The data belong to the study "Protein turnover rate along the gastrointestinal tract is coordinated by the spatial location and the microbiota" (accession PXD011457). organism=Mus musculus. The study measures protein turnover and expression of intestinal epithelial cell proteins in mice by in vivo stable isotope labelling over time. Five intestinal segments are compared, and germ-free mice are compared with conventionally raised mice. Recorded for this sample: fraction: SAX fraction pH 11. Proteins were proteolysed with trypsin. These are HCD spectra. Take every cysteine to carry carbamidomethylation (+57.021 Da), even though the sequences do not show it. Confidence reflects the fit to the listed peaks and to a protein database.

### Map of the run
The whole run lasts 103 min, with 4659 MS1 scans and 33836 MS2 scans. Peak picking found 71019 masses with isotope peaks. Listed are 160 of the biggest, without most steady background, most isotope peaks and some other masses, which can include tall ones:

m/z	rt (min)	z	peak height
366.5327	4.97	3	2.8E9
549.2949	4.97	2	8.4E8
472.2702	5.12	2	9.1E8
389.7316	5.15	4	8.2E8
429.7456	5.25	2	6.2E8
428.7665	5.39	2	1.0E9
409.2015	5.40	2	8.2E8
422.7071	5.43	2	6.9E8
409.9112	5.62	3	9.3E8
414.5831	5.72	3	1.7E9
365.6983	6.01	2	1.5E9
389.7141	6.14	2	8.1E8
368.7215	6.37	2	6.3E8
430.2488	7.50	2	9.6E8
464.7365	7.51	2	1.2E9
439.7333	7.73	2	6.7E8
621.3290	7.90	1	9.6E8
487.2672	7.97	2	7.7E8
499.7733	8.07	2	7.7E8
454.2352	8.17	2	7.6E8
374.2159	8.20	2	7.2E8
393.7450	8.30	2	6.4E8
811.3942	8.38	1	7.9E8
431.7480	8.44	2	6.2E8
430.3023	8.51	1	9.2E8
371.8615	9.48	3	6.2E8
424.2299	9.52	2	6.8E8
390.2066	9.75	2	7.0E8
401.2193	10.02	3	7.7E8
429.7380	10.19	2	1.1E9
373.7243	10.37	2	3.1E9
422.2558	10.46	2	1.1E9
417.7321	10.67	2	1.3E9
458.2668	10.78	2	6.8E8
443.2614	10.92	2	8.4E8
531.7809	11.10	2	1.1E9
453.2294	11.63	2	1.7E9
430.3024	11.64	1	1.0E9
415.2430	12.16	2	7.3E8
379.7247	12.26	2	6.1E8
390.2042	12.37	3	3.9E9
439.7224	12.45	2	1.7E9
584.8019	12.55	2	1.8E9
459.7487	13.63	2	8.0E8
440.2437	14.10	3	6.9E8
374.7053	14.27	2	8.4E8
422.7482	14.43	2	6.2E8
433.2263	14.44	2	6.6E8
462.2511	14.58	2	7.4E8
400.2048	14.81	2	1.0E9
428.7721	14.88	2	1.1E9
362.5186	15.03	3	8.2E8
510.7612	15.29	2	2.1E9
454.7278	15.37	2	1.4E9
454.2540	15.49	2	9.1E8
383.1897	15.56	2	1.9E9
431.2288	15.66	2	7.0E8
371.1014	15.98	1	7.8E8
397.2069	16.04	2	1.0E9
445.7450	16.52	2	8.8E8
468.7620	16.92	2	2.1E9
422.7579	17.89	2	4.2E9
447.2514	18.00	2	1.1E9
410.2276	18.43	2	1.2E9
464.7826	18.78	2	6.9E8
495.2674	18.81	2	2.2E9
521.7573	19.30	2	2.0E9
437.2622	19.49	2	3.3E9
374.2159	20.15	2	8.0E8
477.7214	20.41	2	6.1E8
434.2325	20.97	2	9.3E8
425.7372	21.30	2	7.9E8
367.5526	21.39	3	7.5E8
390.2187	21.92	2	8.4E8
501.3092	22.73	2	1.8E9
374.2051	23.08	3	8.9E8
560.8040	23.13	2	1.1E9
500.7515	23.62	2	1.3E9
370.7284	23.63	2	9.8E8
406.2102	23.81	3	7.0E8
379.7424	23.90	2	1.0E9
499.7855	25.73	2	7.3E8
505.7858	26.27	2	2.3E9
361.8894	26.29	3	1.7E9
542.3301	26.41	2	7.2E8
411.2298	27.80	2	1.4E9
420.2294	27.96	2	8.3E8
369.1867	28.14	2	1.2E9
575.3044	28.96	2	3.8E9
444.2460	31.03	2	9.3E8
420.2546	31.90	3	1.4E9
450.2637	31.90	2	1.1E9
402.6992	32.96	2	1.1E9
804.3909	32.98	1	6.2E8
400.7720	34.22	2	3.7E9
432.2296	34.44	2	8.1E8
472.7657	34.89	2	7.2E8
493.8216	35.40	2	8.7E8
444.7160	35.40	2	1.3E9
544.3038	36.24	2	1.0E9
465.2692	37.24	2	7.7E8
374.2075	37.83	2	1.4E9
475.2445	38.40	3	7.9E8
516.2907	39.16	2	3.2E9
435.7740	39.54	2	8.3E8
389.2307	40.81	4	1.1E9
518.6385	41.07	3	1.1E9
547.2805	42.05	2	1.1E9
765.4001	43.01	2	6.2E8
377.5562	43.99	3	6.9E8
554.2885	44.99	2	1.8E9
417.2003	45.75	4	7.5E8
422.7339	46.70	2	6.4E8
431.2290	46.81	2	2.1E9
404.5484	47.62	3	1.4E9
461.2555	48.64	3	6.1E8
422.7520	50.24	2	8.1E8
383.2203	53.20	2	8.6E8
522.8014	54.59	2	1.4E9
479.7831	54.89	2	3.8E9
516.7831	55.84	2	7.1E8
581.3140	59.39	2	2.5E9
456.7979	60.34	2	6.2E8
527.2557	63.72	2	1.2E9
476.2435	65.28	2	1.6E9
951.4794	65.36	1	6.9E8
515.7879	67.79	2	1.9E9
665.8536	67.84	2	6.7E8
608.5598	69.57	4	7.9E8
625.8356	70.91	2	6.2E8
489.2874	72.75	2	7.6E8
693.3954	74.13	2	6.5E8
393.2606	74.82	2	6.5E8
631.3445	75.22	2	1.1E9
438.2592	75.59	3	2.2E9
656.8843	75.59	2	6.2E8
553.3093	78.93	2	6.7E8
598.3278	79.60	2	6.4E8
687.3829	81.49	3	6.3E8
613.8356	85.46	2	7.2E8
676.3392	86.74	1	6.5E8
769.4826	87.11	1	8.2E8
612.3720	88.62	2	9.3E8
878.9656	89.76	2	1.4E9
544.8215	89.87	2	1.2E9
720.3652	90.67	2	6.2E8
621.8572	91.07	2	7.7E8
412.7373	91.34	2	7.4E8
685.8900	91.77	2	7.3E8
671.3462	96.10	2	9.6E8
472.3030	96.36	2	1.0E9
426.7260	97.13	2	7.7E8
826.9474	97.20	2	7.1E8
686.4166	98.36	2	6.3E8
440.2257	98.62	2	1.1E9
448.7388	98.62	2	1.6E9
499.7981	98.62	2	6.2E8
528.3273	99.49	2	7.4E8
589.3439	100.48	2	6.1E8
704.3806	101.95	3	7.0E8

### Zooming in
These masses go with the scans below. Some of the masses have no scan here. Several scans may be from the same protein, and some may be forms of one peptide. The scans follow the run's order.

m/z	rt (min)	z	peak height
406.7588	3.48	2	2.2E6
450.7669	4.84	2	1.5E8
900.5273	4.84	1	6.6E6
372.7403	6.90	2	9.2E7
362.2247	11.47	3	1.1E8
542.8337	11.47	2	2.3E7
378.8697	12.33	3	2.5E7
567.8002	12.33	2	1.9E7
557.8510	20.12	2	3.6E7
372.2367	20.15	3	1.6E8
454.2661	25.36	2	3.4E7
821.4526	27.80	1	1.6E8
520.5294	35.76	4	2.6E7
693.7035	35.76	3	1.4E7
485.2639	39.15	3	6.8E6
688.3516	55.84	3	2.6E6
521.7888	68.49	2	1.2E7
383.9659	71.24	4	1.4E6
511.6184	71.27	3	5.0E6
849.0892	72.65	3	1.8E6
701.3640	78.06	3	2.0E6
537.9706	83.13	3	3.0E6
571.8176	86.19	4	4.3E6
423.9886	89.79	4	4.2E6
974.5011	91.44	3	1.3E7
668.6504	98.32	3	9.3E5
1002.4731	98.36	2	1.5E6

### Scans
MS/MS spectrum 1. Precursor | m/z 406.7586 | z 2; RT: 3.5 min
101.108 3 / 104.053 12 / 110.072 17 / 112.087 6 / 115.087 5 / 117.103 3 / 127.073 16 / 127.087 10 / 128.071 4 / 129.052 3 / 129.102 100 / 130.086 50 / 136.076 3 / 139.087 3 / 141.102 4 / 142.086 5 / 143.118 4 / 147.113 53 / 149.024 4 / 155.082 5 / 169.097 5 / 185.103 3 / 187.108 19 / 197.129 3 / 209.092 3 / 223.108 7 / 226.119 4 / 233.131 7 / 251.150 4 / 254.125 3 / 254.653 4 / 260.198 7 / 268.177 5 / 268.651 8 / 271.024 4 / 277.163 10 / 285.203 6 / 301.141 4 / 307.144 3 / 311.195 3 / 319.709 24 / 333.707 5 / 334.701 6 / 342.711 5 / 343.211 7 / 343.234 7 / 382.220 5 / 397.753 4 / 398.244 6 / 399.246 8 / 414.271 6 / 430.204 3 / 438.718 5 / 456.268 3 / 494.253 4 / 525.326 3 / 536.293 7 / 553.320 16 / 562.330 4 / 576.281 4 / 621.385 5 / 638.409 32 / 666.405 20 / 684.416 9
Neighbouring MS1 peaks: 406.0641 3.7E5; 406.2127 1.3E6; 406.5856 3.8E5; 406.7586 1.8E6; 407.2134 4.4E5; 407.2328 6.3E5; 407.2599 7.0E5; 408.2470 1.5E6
ID: KRNPGLK - fairly confident
From: Dual specificity mitogen-activated protein kinase kinase 6 (Map2k6, P70236)
Peak identities:
y1: 147.113
y2: 260.198
y4: 414.271
y6: 684.416
y6²⁺: 342.711
b2: 285.203
b3: 399.246
b5: 553.320
b5²⁺: 277.163
b6: 666.405
b6²⁺: 333.707
y1-H2O: 129.102
y1-NH3: 130.086
b2-NH3: 268.177
b3-NH3: 382.220
b5-NH3: 536.293
b5-NH3²⁺: 268.651
a1: 101.108
a5: 525.326
a6: 638.409
prec-H2O²⁺: 397.753
prec-NH3²⁺: 398.244
imm R-NH3: 112.087

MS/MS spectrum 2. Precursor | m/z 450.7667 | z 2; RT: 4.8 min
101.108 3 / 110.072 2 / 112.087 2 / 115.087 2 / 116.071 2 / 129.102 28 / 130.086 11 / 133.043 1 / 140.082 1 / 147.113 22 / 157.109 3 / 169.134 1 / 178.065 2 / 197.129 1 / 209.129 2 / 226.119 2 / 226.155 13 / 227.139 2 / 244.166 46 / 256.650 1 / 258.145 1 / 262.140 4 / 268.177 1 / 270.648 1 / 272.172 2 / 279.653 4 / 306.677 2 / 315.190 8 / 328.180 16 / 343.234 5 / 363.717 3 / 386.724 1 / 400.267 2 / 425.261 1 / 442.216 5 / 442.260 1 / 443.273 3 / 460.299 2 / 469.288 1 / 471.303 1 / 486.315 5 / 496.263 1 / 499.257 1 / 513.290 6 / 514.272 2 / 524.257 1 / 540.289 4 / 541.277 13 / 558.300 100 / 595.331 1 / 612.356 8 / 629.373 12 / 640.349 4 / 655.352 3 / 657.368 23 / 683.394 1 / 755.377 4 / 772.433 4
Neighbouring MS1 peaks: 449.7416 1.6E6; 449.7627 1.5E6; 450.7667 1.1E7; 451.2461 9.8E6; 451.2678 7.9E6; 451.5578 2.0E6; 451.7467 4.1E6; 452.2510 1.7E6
ID: RKGTDVPK - confident
From: Annexin A2 (Anxa2, P07356)
Peak identities:
y1: 147.113
y2: 244.166
y3: 343.234
b4: 443.273
b5: 558.300
b5²⁺: 279.653
b6: 657.368
y1-H2O: 129.102
y1-NH3: 130.086
y2-H2O: 226.155
y2-NH3: 227.139
b2-NH3: 268.177
b4-H2O: 425.261
b5-H2O: 540.289
b5-NH3: 541.277
b5-H2O²⁺: 270.648
a6: 629.373
internal VP-CO: 169.134
internal VP: 197.129
imm K: 101.108
imm R-NH3: 112.087

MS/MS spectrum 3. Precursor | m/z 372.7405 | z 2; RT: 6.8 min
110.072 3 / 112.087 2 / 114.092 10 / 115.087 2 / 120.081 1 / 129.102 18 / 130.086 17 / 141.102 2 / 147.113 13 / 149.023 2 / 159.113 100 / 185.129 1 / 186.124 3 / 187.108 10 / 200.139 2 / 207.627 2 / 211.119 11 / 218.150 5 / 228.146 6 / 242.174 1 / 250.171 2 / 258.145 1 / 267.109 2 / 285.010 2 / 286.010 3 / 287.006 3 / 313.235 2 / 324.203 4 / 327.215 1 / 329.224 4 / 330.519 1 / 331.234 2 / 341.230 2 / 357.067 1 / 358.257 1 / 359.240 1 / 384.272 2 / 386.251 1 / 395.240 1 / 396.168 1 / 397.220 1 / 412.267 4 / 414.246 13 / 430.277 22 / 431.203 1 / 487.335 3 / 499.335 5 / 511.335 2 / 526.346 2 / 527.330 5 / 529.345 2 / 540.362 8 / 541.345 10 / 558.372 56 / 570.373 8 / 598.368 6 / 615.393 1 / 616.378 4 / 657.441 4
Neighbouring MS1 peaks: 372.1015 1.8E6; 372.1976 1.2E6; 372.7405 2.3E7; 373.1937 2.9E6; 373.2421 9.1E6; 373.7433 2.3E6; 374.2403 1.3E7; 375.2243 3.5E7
ID: SVARIAK - confident
From: Large ribosomal subunit protein eL8 (Rpl7a, P12970)
Peak identities:
y1: 147.113
y2: 218.150
y3: 331.234
y4: 487.335
y5: 558.372
y6: 657.441
y6²⁺: 329.224
b2: 187.108
b3: 258.145
b4: 414.246
b4²⁺: 207.627
b5: 527.330
b6: 598.368
y1-H2O: 129.102
y1-NH3: 130.086
y2-H2O: 200.139
y5-NH3: 541.345
b4-NH3: 397.220
a2: 159.113
a4: 386.251
a5: 499.335
a6: 570.373
internal IA: 185.129
internal AR: 228.146
internal VAR: 327.215
internal ARI: 341.230
internal ARIA: 412.267
imm R-NH3: 112.087

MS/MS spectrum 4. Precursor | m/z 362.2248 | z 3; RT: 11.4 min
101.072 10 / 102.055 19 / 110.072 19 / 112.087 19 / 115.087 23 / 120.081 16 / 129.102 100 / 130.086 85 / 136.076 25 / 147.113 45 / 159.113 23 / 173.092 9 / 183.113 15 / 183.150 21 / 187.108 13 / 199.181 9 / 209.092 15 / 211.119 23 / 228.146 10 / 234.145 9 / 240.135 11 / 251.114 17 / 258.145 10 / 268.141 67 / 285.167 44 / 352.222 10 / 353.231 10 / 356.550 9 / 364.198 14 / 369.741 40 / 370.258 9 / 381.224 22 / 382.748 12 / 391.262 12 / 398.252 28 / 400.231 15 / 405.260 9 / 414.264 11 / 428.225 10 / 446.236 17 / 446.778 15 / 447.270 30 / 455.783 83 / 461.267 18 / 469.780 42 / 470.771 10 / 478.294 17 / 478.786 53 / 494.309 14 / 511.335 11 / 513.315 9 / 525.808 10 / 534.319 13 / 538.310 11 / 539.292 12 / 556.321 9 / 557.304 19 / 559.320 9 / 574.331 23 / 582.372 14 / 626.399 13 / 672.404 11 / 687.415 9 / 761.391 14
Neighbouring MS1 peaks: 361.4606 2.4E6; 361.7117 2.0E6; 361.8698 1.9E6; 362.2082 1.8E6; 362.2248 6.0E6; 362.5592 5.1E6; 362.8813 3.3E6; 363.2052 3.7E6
ID: QRLLARAEK - confident
From: Large ribosomal subunit protein eL8 (Rpl7a, P12970)
Peak identities:
y1: 147.113
y5: 574.331
y6: 687.415
b2: 285.167
b3: 398.252
b4: 511.335
b5: 582.372
b6²⁺: 369.741
b7²⁺: 405.260
b8²⁺: 469.780
y1-H2O: 129.102
y1-NH3: 130.086
y2-H2O: 258.145
y5-H2O: 556.321
y5-NH3: 557.304
b2-NH3: 268.141
b3-NH3: 381.224
b4-NH3: 494.309
b8-NH3²⁺: 461.267
a1: 101.072
a3: 370.258
prec-NH3³⁺: 356.550
internal ARAE: 428.225
imm E: 102.055
imm R-NH3: 112.087

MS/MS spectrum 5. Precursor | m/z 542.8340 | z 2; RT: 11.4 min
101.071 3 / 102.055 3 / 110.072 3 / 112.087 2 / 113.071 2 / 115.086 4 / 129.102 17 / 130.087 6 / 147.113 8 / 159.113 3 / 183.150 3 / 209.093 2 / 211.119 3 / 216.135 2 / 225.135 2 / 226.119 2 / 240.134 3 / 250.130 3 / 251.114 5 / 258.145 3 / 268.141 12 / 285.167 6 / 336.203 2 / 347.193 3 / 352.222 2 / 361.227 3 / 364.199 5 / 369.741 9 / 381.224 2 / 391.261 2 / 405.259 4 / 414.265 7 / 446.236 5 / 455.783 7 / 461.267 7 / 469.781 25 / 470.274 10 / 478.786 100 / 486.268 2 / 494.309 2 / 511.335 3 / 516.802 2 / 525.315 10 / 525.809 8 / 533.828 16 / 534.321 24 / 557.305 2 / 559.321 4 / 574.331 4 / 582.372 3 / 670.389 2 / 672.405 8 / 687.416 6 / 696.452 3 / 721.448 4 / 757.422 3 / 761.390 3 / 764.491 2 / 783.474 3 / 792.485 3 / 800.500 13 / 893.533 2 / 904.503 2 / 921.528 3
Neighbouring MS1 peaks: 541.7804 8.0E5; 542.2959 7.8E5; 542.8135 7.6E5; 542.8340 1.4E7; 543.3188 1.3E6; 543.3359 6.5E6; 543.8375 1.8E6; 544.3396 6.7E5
Same neutral mass as scan 4, in a different charge state and at about the same time. The peaks in common include that scan's b4, b5, b6²⁺, b7²⁺, b8²⁺, y1, y5 and y6.
ID: QRLLARAEK - confident
From: Large ribosomal subunit protein eL8 (Rpl7a, P12970)
Peak identities:
y1: 147.113
y3: 347.193
y5: 574.331
y6: 687.416
y7: 800.500
b2: 285.167
b4: 511.335
b5: 582.372
b6²⁺: 369.741
b7²⁺: 405.259
b8²⁺: 469.781
y1-H2O: 129.102
y1-NH3: 130.087
y2-H2O: 258.145
y4-NH3: 486.268
y5-NH3: 557.305
y6-NH3: 670.389
y7-NH3: 783.474
b2-NH3: 268.141
b3-NH3: 381.224
b4-NH3: 494.309
b6-NH3: 721.448
b6-NH3²⁺: 361.227
b7-NH3: 792.485
b8-NH3: 921.528
b8-NH3²⁺: 461.267
a1: 101.071
prec-H2O²⁺: 533.828
prec-NH3²⁺: 534.321
imm E: 102.055
imm R-NH3: 112.087

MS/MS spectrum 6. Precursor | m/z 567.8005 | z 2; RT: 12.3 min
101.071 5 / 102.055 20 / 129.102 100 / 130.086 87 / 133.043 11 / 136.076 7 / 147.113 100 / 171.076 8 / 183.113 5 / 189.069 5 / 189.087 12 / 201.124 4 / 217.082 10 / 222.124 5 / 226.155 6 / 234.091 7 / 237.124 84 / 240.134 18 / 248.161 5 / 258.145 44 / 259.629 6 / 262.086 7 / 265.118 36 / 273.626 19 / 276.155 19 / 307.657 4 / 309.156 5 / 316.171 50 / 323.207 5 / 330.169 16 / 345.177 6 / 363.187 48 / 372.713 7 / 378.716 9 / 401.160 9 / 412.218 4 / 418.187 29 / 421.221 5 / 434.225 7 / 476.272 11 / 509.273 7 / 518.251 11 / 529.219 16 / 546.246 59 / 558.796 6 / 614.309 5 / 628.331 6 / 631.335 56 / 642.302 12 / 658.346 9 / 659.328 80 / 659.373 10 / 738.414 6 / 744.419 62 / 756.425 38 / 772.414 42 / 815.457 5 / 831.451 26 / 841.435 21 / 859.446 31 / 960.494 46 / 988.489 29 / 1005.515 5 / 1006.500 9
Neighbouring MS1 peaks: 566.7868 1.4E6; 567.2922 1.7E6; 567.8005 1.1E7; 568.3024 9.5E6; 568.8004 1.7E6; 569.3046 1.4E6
ID: CTRQIISEK - confident
From: Arfaptin-1 (Arfip1, G5E8V9)
Peak identities:
y1: 147.113
y2: 276.155
y3: 363.187
y4: 476.272
b2: 262.086
b3: 418.187
b4: 546.246
b4²⁺: 273.626
b5: 659.328
b5²⁺: 330.169
b6: 772.414
b7: 859.446
b8: 988.489
y1-H2O: 129.102
y1-NH3: 130.086
y2-H2O: 258.145
y3-H2O: 345.177
b3-NH3: 401.160
b4-NH3: 529.219
b5-NH3: 642.302
b7-H2O: 841.435
b7-H2O²⁺: 421.221
a1: 133.043
a2: 234.091
a4: 518.251
a5: 631.335
a6: 744.419
a7: 831.451
a8: 960.494
prec-H2O²⁺: 558.796
internal IS-H2O: 183.113
internal SE-CO: 189.087
internal IS: 201.124
internal SE: 217.082
imm Q: 101.071
imm E: 102.055

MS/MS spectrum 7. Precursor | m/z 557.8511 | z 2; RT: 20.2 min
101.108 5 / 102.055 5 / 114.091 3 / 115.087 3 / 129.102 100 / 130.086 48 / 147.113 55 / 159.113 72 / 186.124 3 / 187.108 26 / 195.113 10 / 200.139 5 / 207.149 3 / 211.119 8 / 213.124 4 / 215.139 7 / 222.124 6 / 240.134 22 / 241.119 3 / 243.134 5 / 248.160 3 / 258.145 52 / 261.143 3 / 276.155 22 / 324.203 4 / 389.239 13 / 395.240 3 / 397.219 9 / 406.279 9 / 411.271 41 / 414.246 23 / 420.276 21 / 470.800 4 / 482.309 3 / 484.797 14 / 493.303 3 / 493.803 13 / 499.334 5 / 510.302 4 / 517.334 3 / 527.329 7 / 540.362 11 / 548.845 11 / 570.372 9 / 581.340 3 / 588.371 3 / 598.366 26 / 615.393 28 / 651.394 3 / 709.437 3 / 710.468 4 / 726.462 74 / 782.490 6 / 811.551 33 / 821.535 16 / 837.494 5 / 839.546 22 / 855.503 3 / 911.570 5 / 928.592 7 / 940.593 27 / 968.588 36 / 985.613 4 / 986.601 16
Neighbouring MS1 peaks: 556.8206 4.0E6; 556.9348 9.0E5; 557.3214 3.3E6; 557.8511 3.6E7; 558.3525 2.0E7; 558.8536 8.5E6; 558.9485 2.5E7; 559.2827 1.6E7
Compared with scan 3, this peptide measures about 370.22 Da heavier. The peaks in common include scan 3's b2, b3, b4, b5, b6 and y1. Shifted by that mass: that scan's y2 to 588.371 (y5 here), y5 to 928.592 (y8 here).
ID: SVARIAKLEK - confident
From: Large ribosomal subunit protein eL8 (Rpl7a, P12970)
Peak identities:
y1: 147.113
y2: 276.155
y3: 389.239
y4: 517.334
y5: 588.371
y8: 928.592
b2: 187.108
b3: 258.145
b4: 414.246
b5: 527.329
b6: 598.366
b7: 726.462
b8: 839.546
b8²⁺: 420.276
b9: 968.588
b9²⁺: 484.797
y1-H2O: 129.102
y1-NH3: 130.086
y8-NH3: 911.570
b3-H2O: 240.134
b4-NH3: 397.219
b5-NH3: 510.302
b6-NH3: 581.340
b7-NH3: 709.437
b8-H2O: 821.535
b8-H2O²⁺: 411.271
a2: 159.113
a5: 499.334
a6: 570.372
a8: 811.551
a9: 940.593
prec-H2O²⁺: 548.845
internal AK: 200.139
internal LE-CO: 215.139
internal LE: 243.134
imm K: 101.108
imm E: 102.055

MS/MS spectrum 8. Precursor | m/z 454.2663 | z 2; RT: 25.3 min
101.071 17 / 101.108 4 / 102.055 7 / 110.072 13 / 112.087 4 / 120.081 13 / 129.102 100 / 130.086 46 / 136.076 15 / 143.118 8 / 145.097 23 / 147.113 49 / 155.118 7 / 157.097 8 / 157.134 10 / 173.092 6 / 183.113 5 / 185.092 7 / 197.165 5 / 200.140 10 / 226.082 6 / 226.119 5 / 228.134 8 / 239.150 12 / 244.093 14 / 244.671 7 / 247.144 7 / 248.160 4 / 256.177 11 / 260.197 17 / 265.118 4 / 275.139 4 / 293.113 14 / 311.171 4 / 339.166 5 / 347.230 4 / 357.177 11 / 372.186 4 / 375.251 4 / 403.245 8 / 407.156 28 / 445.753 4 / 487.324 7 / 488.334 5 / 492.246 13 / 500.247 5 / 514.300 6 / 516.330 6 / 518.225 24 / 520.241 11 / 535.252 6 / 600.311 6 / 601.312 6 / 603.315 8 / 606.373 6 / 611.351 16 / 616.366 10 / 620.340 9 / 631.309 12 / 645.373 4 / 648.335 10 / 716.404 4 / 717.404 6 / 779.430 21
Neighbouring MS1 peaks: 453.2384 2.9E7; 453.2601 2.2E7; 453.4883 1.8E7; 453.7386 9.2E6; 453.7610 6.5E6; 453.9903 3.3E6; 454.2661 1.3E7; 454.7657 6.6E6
ID: KYENILK - confident
From: Arfaptin-1 (Arfip1, G5E8V9)
Peak identities:
y1: 147.113
y2: 260.197
y4: 487.324
y5: 616.366
y6: 779.430
b4: 535.252
b5: 648.335
y1-H2O: 129.102
y1-NH3: 130.086
b2-NH3: 275.139
b4-NH3: 518.225
b5-NH3: 631.309
a1: 101.108
a5: 620.340
prec-NH3²⁺: 445.753
internal ENI-H2O: 339.166
internal ENI: 357.177
internal YEN: 407.156
internal YENI: 520.241
imm E: 102.055
imm Y: 136.076

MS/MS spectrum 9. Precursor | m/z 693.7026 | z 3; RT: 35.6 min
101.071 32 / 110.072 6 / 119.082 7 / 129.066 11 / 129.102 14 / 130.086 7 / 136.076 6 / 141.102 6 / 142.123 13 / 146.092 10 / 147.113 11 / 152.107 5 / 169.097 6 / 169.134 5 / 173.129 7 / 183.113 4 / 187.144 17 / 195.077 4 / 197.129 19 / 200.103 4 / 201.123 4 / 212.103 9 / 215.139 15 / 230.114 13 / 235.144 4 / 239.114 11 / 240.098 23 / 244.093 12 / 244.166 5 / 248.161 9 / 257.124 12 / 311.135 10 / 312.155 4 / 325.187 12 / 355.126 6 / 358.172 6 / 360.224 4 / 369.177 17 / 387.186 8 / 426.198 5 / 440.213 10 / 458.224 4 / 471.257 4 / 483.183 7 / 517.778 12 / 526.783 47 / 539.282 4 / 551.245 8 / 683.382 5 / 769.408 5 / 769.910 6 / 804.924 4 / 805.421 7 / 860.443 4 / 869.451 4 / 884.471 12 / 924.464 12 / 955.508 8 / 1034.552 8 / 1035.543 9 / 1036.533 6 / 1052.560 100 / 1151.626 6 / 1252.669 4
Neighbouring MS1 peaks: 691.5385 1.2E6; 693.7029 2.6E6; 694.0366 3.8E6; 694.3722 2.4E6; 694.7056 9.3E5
ID: LTQQAGDLTVPAGGQRTHTK - confident
From: Arfaptin-1 (Arfip1, G5E8V9)
Peak identities:
y1: 147.113
y2: 248.161
y8: 884.471
y9: 955.508
y10: 1052.560
y10²⁺: 526.783
y11: 1151.626
y13²⁺: 683.382
y15²⁺: 769.408
y16²⁺: 804.924
b2: 215.139
b4: 471.257
y1-H2O: 129.102
y1-NH3: 130.086
y10-H2O: 1034.552
y10-NH3: 1035.543
y10-H2O²⁺: 517.778
y17-NH3²⁺: 860.443
y18-NH3²⁺: 924.464
b2-H2O: 197.129
b3-H2O: 325.187
a2: 187.144
internal AG: 129.066
internal PA-CO: 141.102
internal PA: 169.097
internal TV-CO: 173.129
internal TV-H2O: 183.113
internal QA: 200.103
internal TV: 201.123
internal TQ-H2O: 212.103
internal TQ: 230.114
internal TH: 239.114
internal AGD: 244.093
internal QQ: 257.124
internal TQQ: 358.172
internal GDLT: 387.186
imm Q: 101.071
imm H: 110.072
y15²⁺+i: 769.910
y16²⁺+i: 805.421

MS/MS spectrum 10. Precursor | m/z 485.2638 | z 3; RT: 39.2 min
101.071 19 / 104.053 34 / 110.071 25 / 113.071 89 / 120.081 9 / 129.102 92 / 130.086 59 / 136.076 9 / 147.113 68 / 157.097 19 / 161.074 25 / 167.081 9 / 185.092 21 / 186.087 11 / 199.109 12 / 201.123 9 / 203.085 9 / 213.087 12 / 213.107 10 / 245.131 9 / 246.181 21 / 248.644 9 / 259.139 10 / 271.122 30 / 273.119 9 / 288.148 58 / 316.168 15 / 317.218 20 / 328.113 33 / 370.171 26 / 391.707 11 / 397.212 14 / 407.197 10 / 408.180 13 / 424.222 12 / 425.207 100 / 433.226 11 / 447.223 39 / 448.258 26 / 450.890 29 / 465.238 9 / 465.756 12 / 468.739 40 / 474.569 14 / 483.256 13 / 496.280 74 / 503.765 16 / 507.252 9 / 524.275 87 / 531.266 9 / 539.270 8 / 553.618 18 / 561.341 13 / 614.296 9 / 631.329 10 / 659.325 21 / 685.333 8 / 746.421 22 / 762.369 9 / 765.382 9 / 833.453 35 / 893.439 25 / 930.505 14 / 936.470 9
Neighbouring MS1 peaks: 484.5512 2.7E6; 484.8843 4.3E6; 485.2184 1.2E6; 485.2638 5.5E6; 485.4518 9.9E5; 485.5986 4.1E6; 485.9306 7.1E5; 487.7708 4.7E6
ID: MRHVPSGQIMAVK - confident
From: Dual specificity mitogen-activated protein kinase kinase 6 (Map2k6, P70236)
Peak identities:
y1: 147.113
y2: 246.181
y3: 317.218
y4: 448.258
y5: 561.341
y7: 746.421
y8: 833.453
y9: 930.505
y9²⁺: 465.756
b2: 288.148
b3: 425.207
b3²⁺: 213.107
b4: 524.275
b7: 765.382
b8: 893.439
b8²⁺: 447.223
b9²⁺: 503.765
y1-H2O: 129.102
y1-NH3: 130.086
b2-NH3: 271.122
b3-H2O: 407.197
b3-NH3: 408.180
b4-NH3: 507.252
a3: 397.212
a4: 496.280
internal PS-CO: 157.097
internal PS-H2O: 167.081
internal PS: 185.092
internal GQ: 186.087
internal MA: 203.085
internal IM: 245.131
internal SGQ: 273.119
internal IMA: 316.168
internal PSGQ: 370.171
internal PSGQI: 483.256
internal PSGQIM: 614.296
imm Q: 101.071
imm M: 104.053
imm H: 110.071

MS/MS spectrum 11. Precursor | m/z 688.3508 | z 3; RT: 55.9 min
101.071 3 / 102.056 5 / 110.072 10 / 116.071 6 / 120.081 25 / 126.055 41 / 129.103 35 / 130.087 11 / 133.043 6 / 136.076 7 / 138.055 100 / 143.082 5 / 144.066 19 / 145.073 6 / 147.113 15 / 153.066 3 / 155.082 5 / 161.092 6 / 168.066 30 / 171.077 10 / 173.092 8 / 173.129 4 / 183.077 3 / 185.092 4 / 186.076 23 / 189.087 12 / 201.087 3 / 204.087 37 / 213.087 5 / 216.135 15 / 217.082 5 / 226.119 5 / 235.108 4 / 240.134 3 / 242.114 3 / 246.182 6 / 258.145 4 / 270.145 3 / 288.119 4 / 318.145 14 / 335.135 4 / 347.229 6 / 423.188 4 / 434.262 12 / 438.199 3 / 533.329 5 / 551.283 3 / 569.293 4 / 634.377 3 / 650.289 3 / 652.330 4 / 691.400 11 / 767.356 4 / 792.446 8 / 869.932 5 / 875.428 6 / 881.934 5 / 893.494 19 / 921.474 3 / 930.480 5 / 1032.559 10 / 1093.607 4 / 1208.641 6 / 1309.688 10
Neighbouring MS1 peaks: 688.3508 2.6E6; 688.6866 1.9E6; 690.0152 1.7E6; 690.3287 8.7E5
ID: STFSKTDSITTGTVSTVK, carrying O-linked sugar of composition HexNAc1 (+203.079 Da) at an undetermined site - fairly confident
From: Zinc finger protein castor homolog 1 (Casz1, Q9CWL2)
Peak identities:
y1: 147.113
y2: 246.182
y3: 347.229
y4: 434.262
y5: 533.329
y6: 634.377
y7: 691.400
y8: 792.446
y9: 893.494
y11: 1093.607
y12: 1208.641
y13: 1309.688
b2: 189.087
b4: 423.188
b5: 551.283
b6: 652.330
b7: 767.356
y1-H2O: 129.103
y1-NH3: 130.087
b2-H2O: 171.077
b3-H2O: 318.145
a2: 161.092
HexNAc fragment: 138.055
HexNAc fragment: 144.066
HexNAc-2H2O: 168.066
HexNAc-H2O: 186.076
HexNAc: 204.087
Y0²⁺: 930.480
internal SK: 216.135
internal TD: 217.082
internal FS: 235.108
internal GTV-H2O: 240.134
internal GTV: 258.145
imm F: 120.081

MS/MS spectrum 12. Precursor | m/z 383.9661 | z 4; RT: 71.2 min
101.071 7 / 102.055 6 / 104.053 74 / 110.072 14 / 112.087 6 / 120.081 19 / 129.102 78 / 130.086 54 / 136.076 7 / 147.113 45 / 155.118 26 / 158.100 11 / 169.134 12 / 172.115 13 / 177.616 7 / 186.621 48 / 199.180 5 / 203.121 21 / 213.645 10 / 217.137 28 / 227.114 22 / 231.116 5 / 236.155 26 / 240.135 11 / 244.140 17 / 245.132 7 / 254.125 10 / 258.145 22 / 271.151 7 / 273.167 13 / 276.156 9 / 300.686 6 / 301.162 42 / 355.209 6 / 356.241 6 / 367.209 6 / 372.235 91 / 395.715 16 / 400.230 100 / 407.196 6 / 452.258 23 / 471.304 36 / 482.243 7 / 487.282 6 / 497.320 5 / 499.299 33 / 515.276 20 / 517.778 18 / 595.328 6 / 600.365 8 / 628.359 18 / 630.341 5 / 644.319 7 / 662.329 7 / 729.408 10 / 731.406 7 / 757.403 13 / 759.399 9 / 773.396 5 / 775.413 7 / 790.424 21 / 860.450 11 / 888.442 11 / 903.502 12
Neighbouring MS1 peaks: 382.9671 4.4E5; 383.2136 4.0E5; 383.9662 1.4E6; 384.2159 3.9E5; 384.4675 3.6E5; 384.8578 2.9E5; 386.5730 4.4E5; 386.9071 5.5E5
ID: SRGVVMLNRIMEK - confident
From: Tyrosine-protein phosphatase non-receptor type 1 (Ptpn1, P35821)
Peak identities:
y1: 147.113
y2: 276.156
y3: 407.196
y6: 790.424
y6²⁺: 395.715
y7: 903.502
y7²⁺: 452.258
y8²⁺: 517.778
b2: 244.140
b3: 301.162
b4: 400.230
b5: 499.299
b6: 630.341
y1-H2O: 129.102
y1-NH3: 130.086
y2-H2O: 258.145
y6-NH3: 773.396
b2-NH3: 227.114
a3: 273.167
a4: 372.235
a5: 471.304
internal VM-CO: 203.121
internal ML-CO: 217.137
internal VM: 231.116
internal ML: 245.132
internal NR: 271.151
internal LNRI: 497.320
internal MLNR: 515.276
imm E: 102.055
imm M: 104.053
imm R-NH3: 112.087

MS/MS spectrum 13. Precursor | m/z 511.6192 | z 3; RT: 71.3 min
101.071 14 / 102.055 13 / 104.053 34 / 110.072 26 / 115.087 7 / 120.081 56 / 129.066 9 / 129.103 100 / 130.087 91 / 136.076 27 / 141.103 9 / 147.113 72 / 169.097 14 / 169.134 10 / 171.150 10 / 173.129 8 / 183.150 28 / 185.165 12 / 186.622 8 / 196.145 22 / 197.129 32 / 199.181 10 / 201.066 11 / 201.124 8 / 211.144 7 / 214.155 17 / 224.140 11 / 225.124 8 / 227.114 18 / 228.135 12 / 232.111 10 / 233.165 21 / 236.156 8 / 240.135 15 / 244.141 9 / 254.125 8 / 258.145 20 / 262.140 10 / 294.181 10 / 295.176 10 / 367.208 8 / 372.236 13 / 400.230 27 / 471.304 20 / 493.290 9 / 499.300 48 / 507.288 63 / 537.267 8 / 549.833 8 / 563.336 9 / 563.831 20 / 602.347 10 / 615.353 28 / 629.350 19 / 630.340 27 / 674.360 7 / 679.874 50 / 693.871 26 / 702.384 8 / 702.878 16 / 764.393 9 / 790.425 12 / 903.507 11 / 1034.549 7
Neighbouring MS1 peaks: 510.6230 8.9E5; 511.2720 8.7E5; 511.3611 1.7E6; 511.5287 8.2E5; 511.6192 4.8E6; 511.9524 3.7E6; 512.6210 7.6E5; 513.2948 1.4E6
Same neutral mass as scan 12, in a different charge state and at about the same time. Recurring here: scan 12's b2, b4, b5, b6, y1, y6 and y7.
ID: SRGVVMLNRIMEK - confident
From: Tyrosine-protein phosphatase non-receptor type 1 (Ptpn1, P35821)
Peak identities:
y1: 147.113
y6: 790.425
y7: 903.507
y8: 1034.549
b2: 244.141
b4: 400.230
b5: 499.300
b6: 630.340
b9²⁺: 507.288
b10²⁺: 563.831
b11²⁺: 629.350
b12²⁺: 693.871
y1-H2O: 129.103
y1-NH3: 130.087
y2-H2O: 258.145
b2-NH3: 227.114
a4: 372.236
a5: 471.304
a6: 602.347
imm E: 102.055
imm M: 104.053

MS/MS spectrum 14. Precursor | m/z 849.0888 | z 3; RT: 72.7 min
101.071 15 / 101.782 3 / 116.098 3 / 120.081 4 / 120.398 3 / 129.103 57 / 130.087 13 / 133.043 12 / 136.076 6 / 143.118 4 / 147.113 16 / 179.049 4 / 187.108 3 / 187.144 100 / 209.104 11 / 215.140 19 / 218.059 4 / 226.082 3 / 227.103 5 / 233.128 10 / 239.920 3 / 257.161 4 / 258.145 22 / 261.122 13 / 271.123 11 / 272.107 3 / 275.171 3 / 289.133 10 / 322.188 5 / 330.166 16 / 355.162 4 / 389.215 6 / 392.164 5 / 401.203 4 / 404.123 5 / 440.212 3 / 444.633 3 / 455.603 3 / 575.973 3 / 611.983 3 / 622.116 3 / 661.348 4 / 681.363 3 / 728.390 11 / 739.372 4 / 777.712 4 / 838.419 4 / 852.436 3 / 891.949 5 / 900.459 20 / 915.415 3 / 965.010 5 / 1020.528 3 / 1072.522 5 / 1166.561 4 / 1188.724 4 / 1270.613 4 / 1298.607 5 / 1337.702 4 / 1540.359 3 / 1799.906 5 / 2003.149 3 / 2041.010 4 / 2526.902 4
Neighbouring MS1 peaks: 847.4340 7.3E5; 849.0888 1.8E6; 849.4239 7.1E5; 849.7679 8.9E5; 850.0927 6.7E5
ID: TIDAGCKPYMAPERINPELNQK - fairly confident
From: Dual specificity mitogen-activated protein kinase kinase 6 (Map2k6, P70236)
Peak identities:
y1: 147.113
y2: 275.171
y3: 389.215
y6: 728.390
y11: 1337.702
y15: 1799.906
y15²⁺: 900.459
y19³⁺: 739.372
y20³⁺: 777.712
b2: 215.140
b3: 330.166
b4: 401.203
y1-H2O: 129.103
y1-NH3: 130.087
y2-H2O: 257.161
y2-NH3: 258.145
y15-NH3²⁺: 891.949
b5-H2O: 440.212
a2: 187.144
internal GC: 218.059
internal PE: 227.103
internal PY-CO: 233.128
internal PY: 261.122
internal CK: 289.133
internal PYM: 392.164
internal DAGC: 404.123
imm Q: 101.071
imm C(cam): 133.043
imm Y: 136.076

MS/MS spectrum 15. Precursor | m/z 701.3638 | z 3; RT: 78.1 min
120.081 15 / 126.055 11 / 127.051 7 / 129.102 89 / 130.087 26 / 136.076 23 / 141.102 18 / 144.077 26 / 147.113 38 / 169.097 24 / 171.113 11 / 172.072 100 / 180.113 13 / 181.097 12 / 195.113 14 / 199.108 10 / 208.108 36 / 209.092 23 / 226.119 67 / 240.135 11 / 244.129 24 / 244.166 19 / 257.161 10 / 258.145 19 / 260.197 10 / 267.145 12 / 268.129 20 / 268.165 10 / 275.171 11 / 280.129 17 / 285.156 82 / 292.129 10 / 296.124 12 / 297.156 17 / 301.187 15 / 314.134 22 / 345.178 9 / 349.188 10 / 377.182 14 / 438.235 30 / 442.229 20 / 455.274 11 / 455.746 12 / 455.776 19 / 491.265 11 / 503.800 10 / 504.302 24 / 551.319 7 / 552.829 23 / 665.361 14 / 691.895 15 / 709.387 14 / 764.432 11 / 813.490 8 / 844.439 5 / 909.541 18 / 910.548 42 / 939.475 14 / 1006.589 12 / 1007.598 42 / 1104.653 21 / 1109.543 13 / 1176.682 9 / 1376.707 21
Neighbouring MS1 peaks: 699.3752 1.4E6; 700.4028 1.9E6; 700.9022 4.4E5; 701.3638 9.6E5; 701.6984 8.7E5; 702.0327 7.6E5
ID: NGLPTDKPAVTEDVNIYQK - confident
From: Zinc finger protein castor homolog 1 (Casz1, Q9CWL2)
Peak identities:
y1: 147.113
y2: 275.171
y3: 438.235
y4: 551.319
y5: 665.361
y6: 764.432
y9: 1109.543
y12: 1376.707
b2: 172.072
b3: 285.156
y1-H2O: 129.102
y1-NH3: 130.087
y2-NH3: 258.145
b3-H2O: 267.145
b3-NH3: 268.129
a2: 144.077
a3: 257.161
internal GLP: 268.165
internal PTD-H2O: 296.124
internal PTD: 314.134
internal TDK: 345.178
internal PTDK: 442.229
imm Y: 136.076
Likely co-fragmented peptide: QPAPPPPLEAAALK (2+, m/z 700.40): b2 226.119, y2 260.197, b3 297.156, b5 491.265, y9 909.541, y10 1006.589

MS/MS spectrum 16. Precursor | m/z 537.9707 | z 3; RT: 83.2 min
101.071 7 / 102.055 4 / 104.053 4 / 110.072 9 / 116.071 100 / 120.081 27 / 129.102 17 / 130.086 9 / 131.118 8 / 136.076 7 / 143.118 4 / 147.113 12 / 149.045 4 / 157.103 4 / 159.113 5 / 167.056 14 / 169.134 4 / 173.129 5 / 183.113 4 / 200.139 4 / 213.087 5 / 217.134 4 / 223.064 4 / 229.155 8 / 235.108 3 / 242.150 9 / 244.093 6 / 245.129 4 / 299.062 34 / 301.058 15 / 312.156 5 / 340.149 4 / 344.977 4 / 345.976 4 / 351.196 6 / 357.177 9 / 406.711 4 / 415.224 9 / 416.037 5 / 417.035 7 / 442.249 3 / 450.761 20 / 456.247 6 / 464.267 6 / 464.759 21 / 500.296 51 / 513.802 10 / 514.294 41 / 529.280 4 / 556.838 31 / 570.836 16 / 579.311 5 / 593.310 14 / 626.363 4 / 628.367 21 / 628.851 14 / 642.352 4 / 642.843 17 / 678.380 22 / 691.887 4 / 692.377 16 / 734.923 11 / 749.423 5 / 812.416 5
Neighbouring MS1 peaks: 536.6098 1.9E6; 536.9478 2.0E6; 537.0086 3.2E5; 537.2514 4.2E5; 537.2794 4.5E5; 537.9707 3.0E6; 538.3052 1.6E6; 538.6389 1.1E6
ID: unknown

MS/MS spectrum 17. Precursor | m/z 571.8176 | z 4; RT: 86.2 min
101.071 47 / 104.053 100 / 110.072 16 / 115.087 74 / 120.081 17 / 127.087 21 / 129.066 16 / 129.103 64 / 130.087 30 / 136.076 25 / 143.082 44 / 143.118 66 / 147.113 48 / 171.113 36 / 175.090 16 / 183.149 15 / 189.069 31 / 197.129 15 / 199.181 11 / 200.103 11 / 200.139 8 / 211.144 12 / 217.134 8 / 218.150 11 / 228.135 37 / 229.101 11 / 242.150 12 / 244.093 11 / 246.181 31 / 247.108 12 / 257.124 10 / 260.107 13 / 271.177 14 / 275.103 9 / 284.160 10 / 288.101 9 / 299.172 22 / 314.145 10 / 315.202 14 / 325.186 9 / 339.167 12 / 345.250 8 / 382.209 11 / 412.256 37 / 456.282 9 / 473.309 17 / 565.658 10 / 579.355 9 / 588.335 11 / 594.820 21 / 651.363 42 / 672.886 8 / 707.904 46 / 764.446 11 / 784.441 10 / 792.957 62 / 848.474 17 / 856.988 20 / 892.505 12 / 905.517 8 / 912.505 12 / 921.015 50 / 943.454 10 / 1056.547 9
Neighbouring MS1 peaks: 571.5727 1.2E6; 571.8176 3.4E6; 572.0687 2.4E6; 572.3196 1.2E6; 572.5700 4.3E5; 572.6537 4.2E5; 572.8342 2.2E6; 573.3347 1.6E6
ID: AAMGLGAQGLILSRDNKDQVVK - confident
From: 2-hydroxyacyl-CoA lyase 2 (Ilvbl, Q8BU33)
Peak identities:
y1: 147.113
y2: 246.181
y3: 345.250
y4: 473.309
y5: 588.335
y10²⁺: 594.820
y11²⁺: 651.363
y12²⁺: 707.904
y13²⁺: 764.446
y14²⁺: 792.957
y15²⁺: 856.988
y16²⁺: 892.505
y17²⁺: 921.015
b2: 143.082
y1-H2O: 129.103
y1-NH3: 130.087
y4-NH3: 456.282
y14-NH3²⁺: 784.441
y15-NH3²⁺: 848.474
y17-NH3²⁺: 912.505
a2: 115.087
internal GA: 129.066
internal GL-CO: 143.118
internal GL: 171.113
internal MG: 189.069
internal AQ: 200.103
internal QV-CO: 200.139
internal QV: 228.135
internal LGA: 242.150
internal DQ: 244.093
internal GAQ: 257.124
internal AMG: 260.107
internal QGL: 299.172
internal GAQG: 314.145
internal QGLI: 412.256
imm Q: 101.071
imm M: 104.053

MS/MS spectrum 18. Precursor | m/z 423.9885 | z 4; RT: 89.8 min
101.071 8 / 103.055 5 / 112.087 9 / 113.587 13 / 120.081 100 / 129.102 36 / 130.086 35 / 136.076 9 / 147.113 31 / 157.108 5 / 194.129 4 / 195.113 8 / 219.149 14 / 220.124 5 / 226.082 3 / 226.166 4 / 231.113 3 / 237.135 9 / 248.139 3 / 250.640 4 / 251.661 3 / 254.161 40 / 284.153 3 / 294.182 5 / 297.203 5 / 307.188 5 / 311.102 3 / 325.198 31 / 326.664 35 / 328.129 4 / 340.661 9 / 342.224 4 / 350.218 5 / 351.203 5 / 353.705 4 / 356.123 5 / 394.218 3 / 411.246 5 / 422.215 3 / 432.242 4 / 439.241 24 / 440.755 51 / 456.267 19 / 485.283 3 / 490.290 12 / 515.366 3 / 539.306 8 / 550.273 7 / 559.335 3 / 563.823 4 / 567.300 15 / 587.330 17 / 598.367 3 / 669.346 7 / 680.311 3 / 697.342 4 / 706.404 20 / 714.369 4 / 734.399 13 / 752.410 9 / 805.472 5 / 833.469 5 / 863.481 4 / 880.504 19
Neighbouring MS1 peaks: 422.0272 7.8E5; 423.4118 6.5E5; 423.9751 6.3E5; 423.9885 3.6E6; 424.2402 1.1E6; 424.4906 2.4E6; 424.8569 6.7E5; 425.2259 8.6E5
ID: RPANQFVPRLYGFK - confident
From: Casein kinase II subunit beta (Csnk2b, P67871)
Peak identities:
y1: 147.113
y2: 294.182
y3: 351.203
y7: 880.504
y7²⁺: 440.755
y8²⁺: 490.290
y9²⁺: 563.823
b2: 254.161
b3: 325.198
b4: 439.241
b4²⁺: 220.124
b5: 567.300
b5²⁺: 284.153
b6: 714.369
y1-H2O: 129.102
y1-NH3: 130.086
y7-NH3: 863.481
y7-NH3²⁺: 432.242
b2-NH3: 237.135
b3-H2O: 307.188
b4-NH3: 422.215
b5-NH3: 550.273
b6-NH3: 697.342
a2: 226.166
a3: 297.203
a4: 411.246
a5: 539.306
internal PRLYG: 587.330
internal PRLYGF: 734.399
imm Q: 101.071
imm R-NH3: 112.087
imm F: 120.081
imm Y: 136.076

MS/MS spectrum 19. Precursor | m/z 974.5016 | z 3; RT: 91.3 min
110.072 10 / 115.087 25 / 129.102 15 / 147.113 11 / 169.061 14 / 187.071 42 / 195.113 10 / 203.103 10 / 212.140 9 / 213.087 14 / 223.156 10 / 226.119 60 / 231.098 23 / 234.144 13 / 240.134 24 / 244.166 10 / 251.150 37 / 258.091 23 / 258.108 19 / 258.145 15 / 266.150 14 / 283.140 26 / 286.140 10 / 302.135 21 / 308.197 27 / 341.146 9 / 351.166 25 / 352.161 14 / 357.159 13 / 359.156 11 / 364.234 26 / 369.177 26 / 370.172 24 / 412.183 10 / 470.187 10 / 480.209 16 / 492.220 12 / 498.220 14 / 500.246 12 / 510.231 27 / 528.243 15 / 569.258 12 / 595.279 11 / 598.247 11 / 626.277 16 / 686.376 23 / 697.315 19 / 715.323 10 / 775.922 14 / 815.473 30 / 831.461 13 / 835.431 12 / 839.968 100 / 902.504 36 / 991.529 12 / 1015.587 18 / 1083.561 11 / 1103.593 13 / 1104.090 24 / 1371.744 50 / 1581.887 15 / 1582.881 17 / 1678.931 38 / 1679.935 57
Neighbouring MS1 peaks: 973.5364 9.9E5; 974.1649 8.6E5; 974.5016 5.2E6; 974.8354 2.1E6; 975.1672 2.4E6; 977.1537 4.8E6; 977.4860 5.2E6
ID: EGVTEAGAPQGSSAPPLPCVLSPSRVAASK at M+1 - fairly confident
From: Arfaptin-1 (Arfip1, G5E8V9)
Peak identities:
y1: 147.113
y2: 234.144
y8: 815.473
y9: 902.504
y10: 1015.587
y13: 1371.744
y13²⁺: 686.376
y15: 1581.887
y16: 1678.931
y16²⁺: 839.968
y22²⁺: 1103.593
b2: 187.071
b3: 286.140
b8: 715.323
y1-H2O: 129.102
y16-NH3²⁺: 831.461
b2-H2O: 169.061
b4-H2O: 369.177
b5-H2O: 498.220
b6-H2O: 569.258
b7-H2O: 626.277
b8-H2O: 697.315
a3: 258.145
internal PP: 195.113
internal TE-CO: 203.103
internal TE-H2O: 213.087
internal PQ: 226.119
internal TE: 231.098
internal PC: 258.091
internal EAG: 258.108
internal APP: 266.150
internal PQG: 283.140
internal TEA: 302.135
internal PPL: 308.197
internal PCV: 357.159
internal TEAG: 359.156
internal PQGS: 370.172
internal PQGSSA: 528.243
y22²⁺+i: 1104.090
y15+i: 1582.881
y16+i: 1679.935

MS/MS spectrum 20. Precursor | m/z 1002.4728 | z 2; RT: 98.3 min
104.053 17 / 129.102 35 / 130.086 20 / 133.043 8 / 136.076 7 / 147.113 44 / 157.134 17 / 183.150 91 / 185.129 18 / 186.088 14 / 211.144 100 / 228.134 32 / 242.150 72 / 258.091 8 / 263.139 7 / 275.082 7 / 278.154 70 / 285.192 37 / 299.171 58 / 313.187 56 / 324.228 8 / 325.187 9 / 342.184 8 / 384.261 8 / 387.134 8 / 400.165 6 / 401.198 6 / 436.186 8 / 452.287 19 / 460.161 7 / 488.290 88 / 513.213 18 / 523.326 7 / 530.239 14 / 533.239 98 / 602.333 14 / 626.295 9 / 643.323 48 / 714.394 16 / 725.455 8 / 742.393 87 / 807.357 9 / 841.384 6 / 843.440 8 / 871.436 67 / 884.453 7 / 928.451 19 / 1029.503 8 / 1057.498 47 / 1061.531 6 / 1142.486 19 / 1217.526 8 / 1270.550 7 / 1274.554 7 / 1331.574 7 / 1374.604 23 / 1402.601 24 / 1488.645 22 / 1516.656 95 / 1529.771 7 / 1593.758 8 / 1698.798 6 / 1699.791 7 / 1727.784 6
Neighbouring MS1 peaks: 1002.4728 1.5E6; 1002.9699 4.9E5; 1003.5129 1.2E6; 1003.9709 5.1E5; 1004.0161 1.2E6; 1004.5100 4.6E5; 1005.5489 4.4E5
ID: (ac)-AMRELVEGECGGANPLMK - confident
From: Peroxisomal targeting signal 1 receptor (Pex5, O09012)
Peak identities:
y1: 147.113
y2: 278.154
y4: 488.290
y5: 602.333
b3: 401.198
b4: 530.239
b5: 643.323
b6: 742.393
b7: 871.436
b8: 928.451
b9: 1057.498
b10: 1217.526
b11: 1274.554
b12: 1331.574
b13: 1402.601
b14: 1516.656
b15²⁺: 807.357
y1-H2O: 129.102
y1-NH3: 130.086
b4-NH3: 513.213
b5-NH3: 626.295
a6: 714.394
a7: 843.440
a9: 1029.503
internal PL-CO: 183.150
internal AN: 186.088
internal PL: 211.144
internal CGG: 275.082
internal NPL: 325.187
internal PLM: 342.184
imm M: 104.053
imm C(cam): 133.043

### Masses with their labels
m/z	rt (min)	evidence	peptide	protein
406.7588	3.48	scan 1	KRNPGLK	Map2k6
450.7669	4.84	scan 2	RKGTDVPK	Anxa2
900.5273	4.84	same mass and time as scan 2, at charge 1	RKGTDVPK	Anxa2
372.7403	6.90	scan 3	SVARIAK	Rpl7a
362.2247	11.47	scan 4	QRLLARAEK	Rpl7a
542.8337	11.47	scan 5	QRLLARAEK	Rpl7a
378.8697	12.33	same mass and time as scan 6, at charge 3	CTRQIISEK	Arfip1
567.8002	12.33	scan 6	CTRQIISEK	Arfip1
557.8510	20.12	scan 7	SVARIAKLEK	Rpl7a
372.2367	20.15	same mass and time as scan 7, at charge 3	SVARIAKLEK	Rpl7a
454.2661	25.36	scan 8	KYENILK	Arfip1
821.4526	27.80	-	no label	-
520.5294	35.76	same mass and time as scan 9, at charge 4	LTQQAGDLTVPAGGQRTHTK	Arfip1
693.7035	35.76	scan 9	LTQQAGDLTVPAGGQRTHTK	Arfip1
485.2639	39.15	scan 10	MRHVPSGQIMAVK	Map2k6
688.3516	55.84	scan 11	STFSKTDSITTGTVSTVK, carrying O-linked sugar of composition HexNAc1 (+203.079 Da) at an undetermined site	Casz1
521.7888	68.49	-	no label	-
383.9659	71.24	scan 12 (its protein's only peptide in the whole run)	SRGVVMLNRIMEK	Ptpn1 (rests on one peptide)
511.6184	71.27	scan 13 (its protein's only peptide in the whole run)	SRGVVMLNRIMEK	Ptpn1 (rests on one peptide)
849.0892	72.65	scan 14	TIDAGCKPYMAPERINPELNQK	Map2k6
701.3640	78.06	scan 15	NGLPTDKPAVTEDVNIYQK	Casz1
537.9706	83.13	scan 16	no label	-
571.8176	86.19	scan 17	AAMGLGAQGLILSRDNKDQVVK	Ilvbl
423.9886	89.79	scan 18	RPANQFVPRLYGFK	Csnk2b
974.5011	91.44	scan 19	EGVTEAGAPQGSSAPPLPCVLSPSRVAASK at M+1	Arfip1
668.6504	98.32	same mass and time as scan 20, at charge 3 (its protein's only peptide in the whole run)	(ac)-AMRELVEGECGGANPLMK	Pex5 (rests on one peptide)
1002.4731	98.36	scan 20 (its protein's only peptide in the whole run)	(ac)-AMRELVEGECGGANPLMK	Pex5 (rests on one peptide)

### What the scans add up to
- Scans 1, 10 and 14: 3 peptides of Dual specificity mitogen-activated protein kinase kinase 6 (Map2k6, P70236). These scans cover residues 8-14, 70-82 and 211-232 of its 334 residues.
- Scans 3, 4, 5 and 7: 3 peptides of Large ribosomal subunit protein eL8 (Rpl7a, P12970). These scans cover residues 112-120 and 246-255 of its 266 residues.
- Scans 6, 8, 9 and 19: 4 peptides of Arfaptin-1 (Arfip1, G5E8V9). These scans cover residues 58-107, 138-146 and 171-177 of its 373 residues.
- Scans 11 and 15: 2 peptides of Zinc finger protein castor homolog 1 (Casz1, Q9CWL2). These scans cover residues 429-465 of its 1761 residues.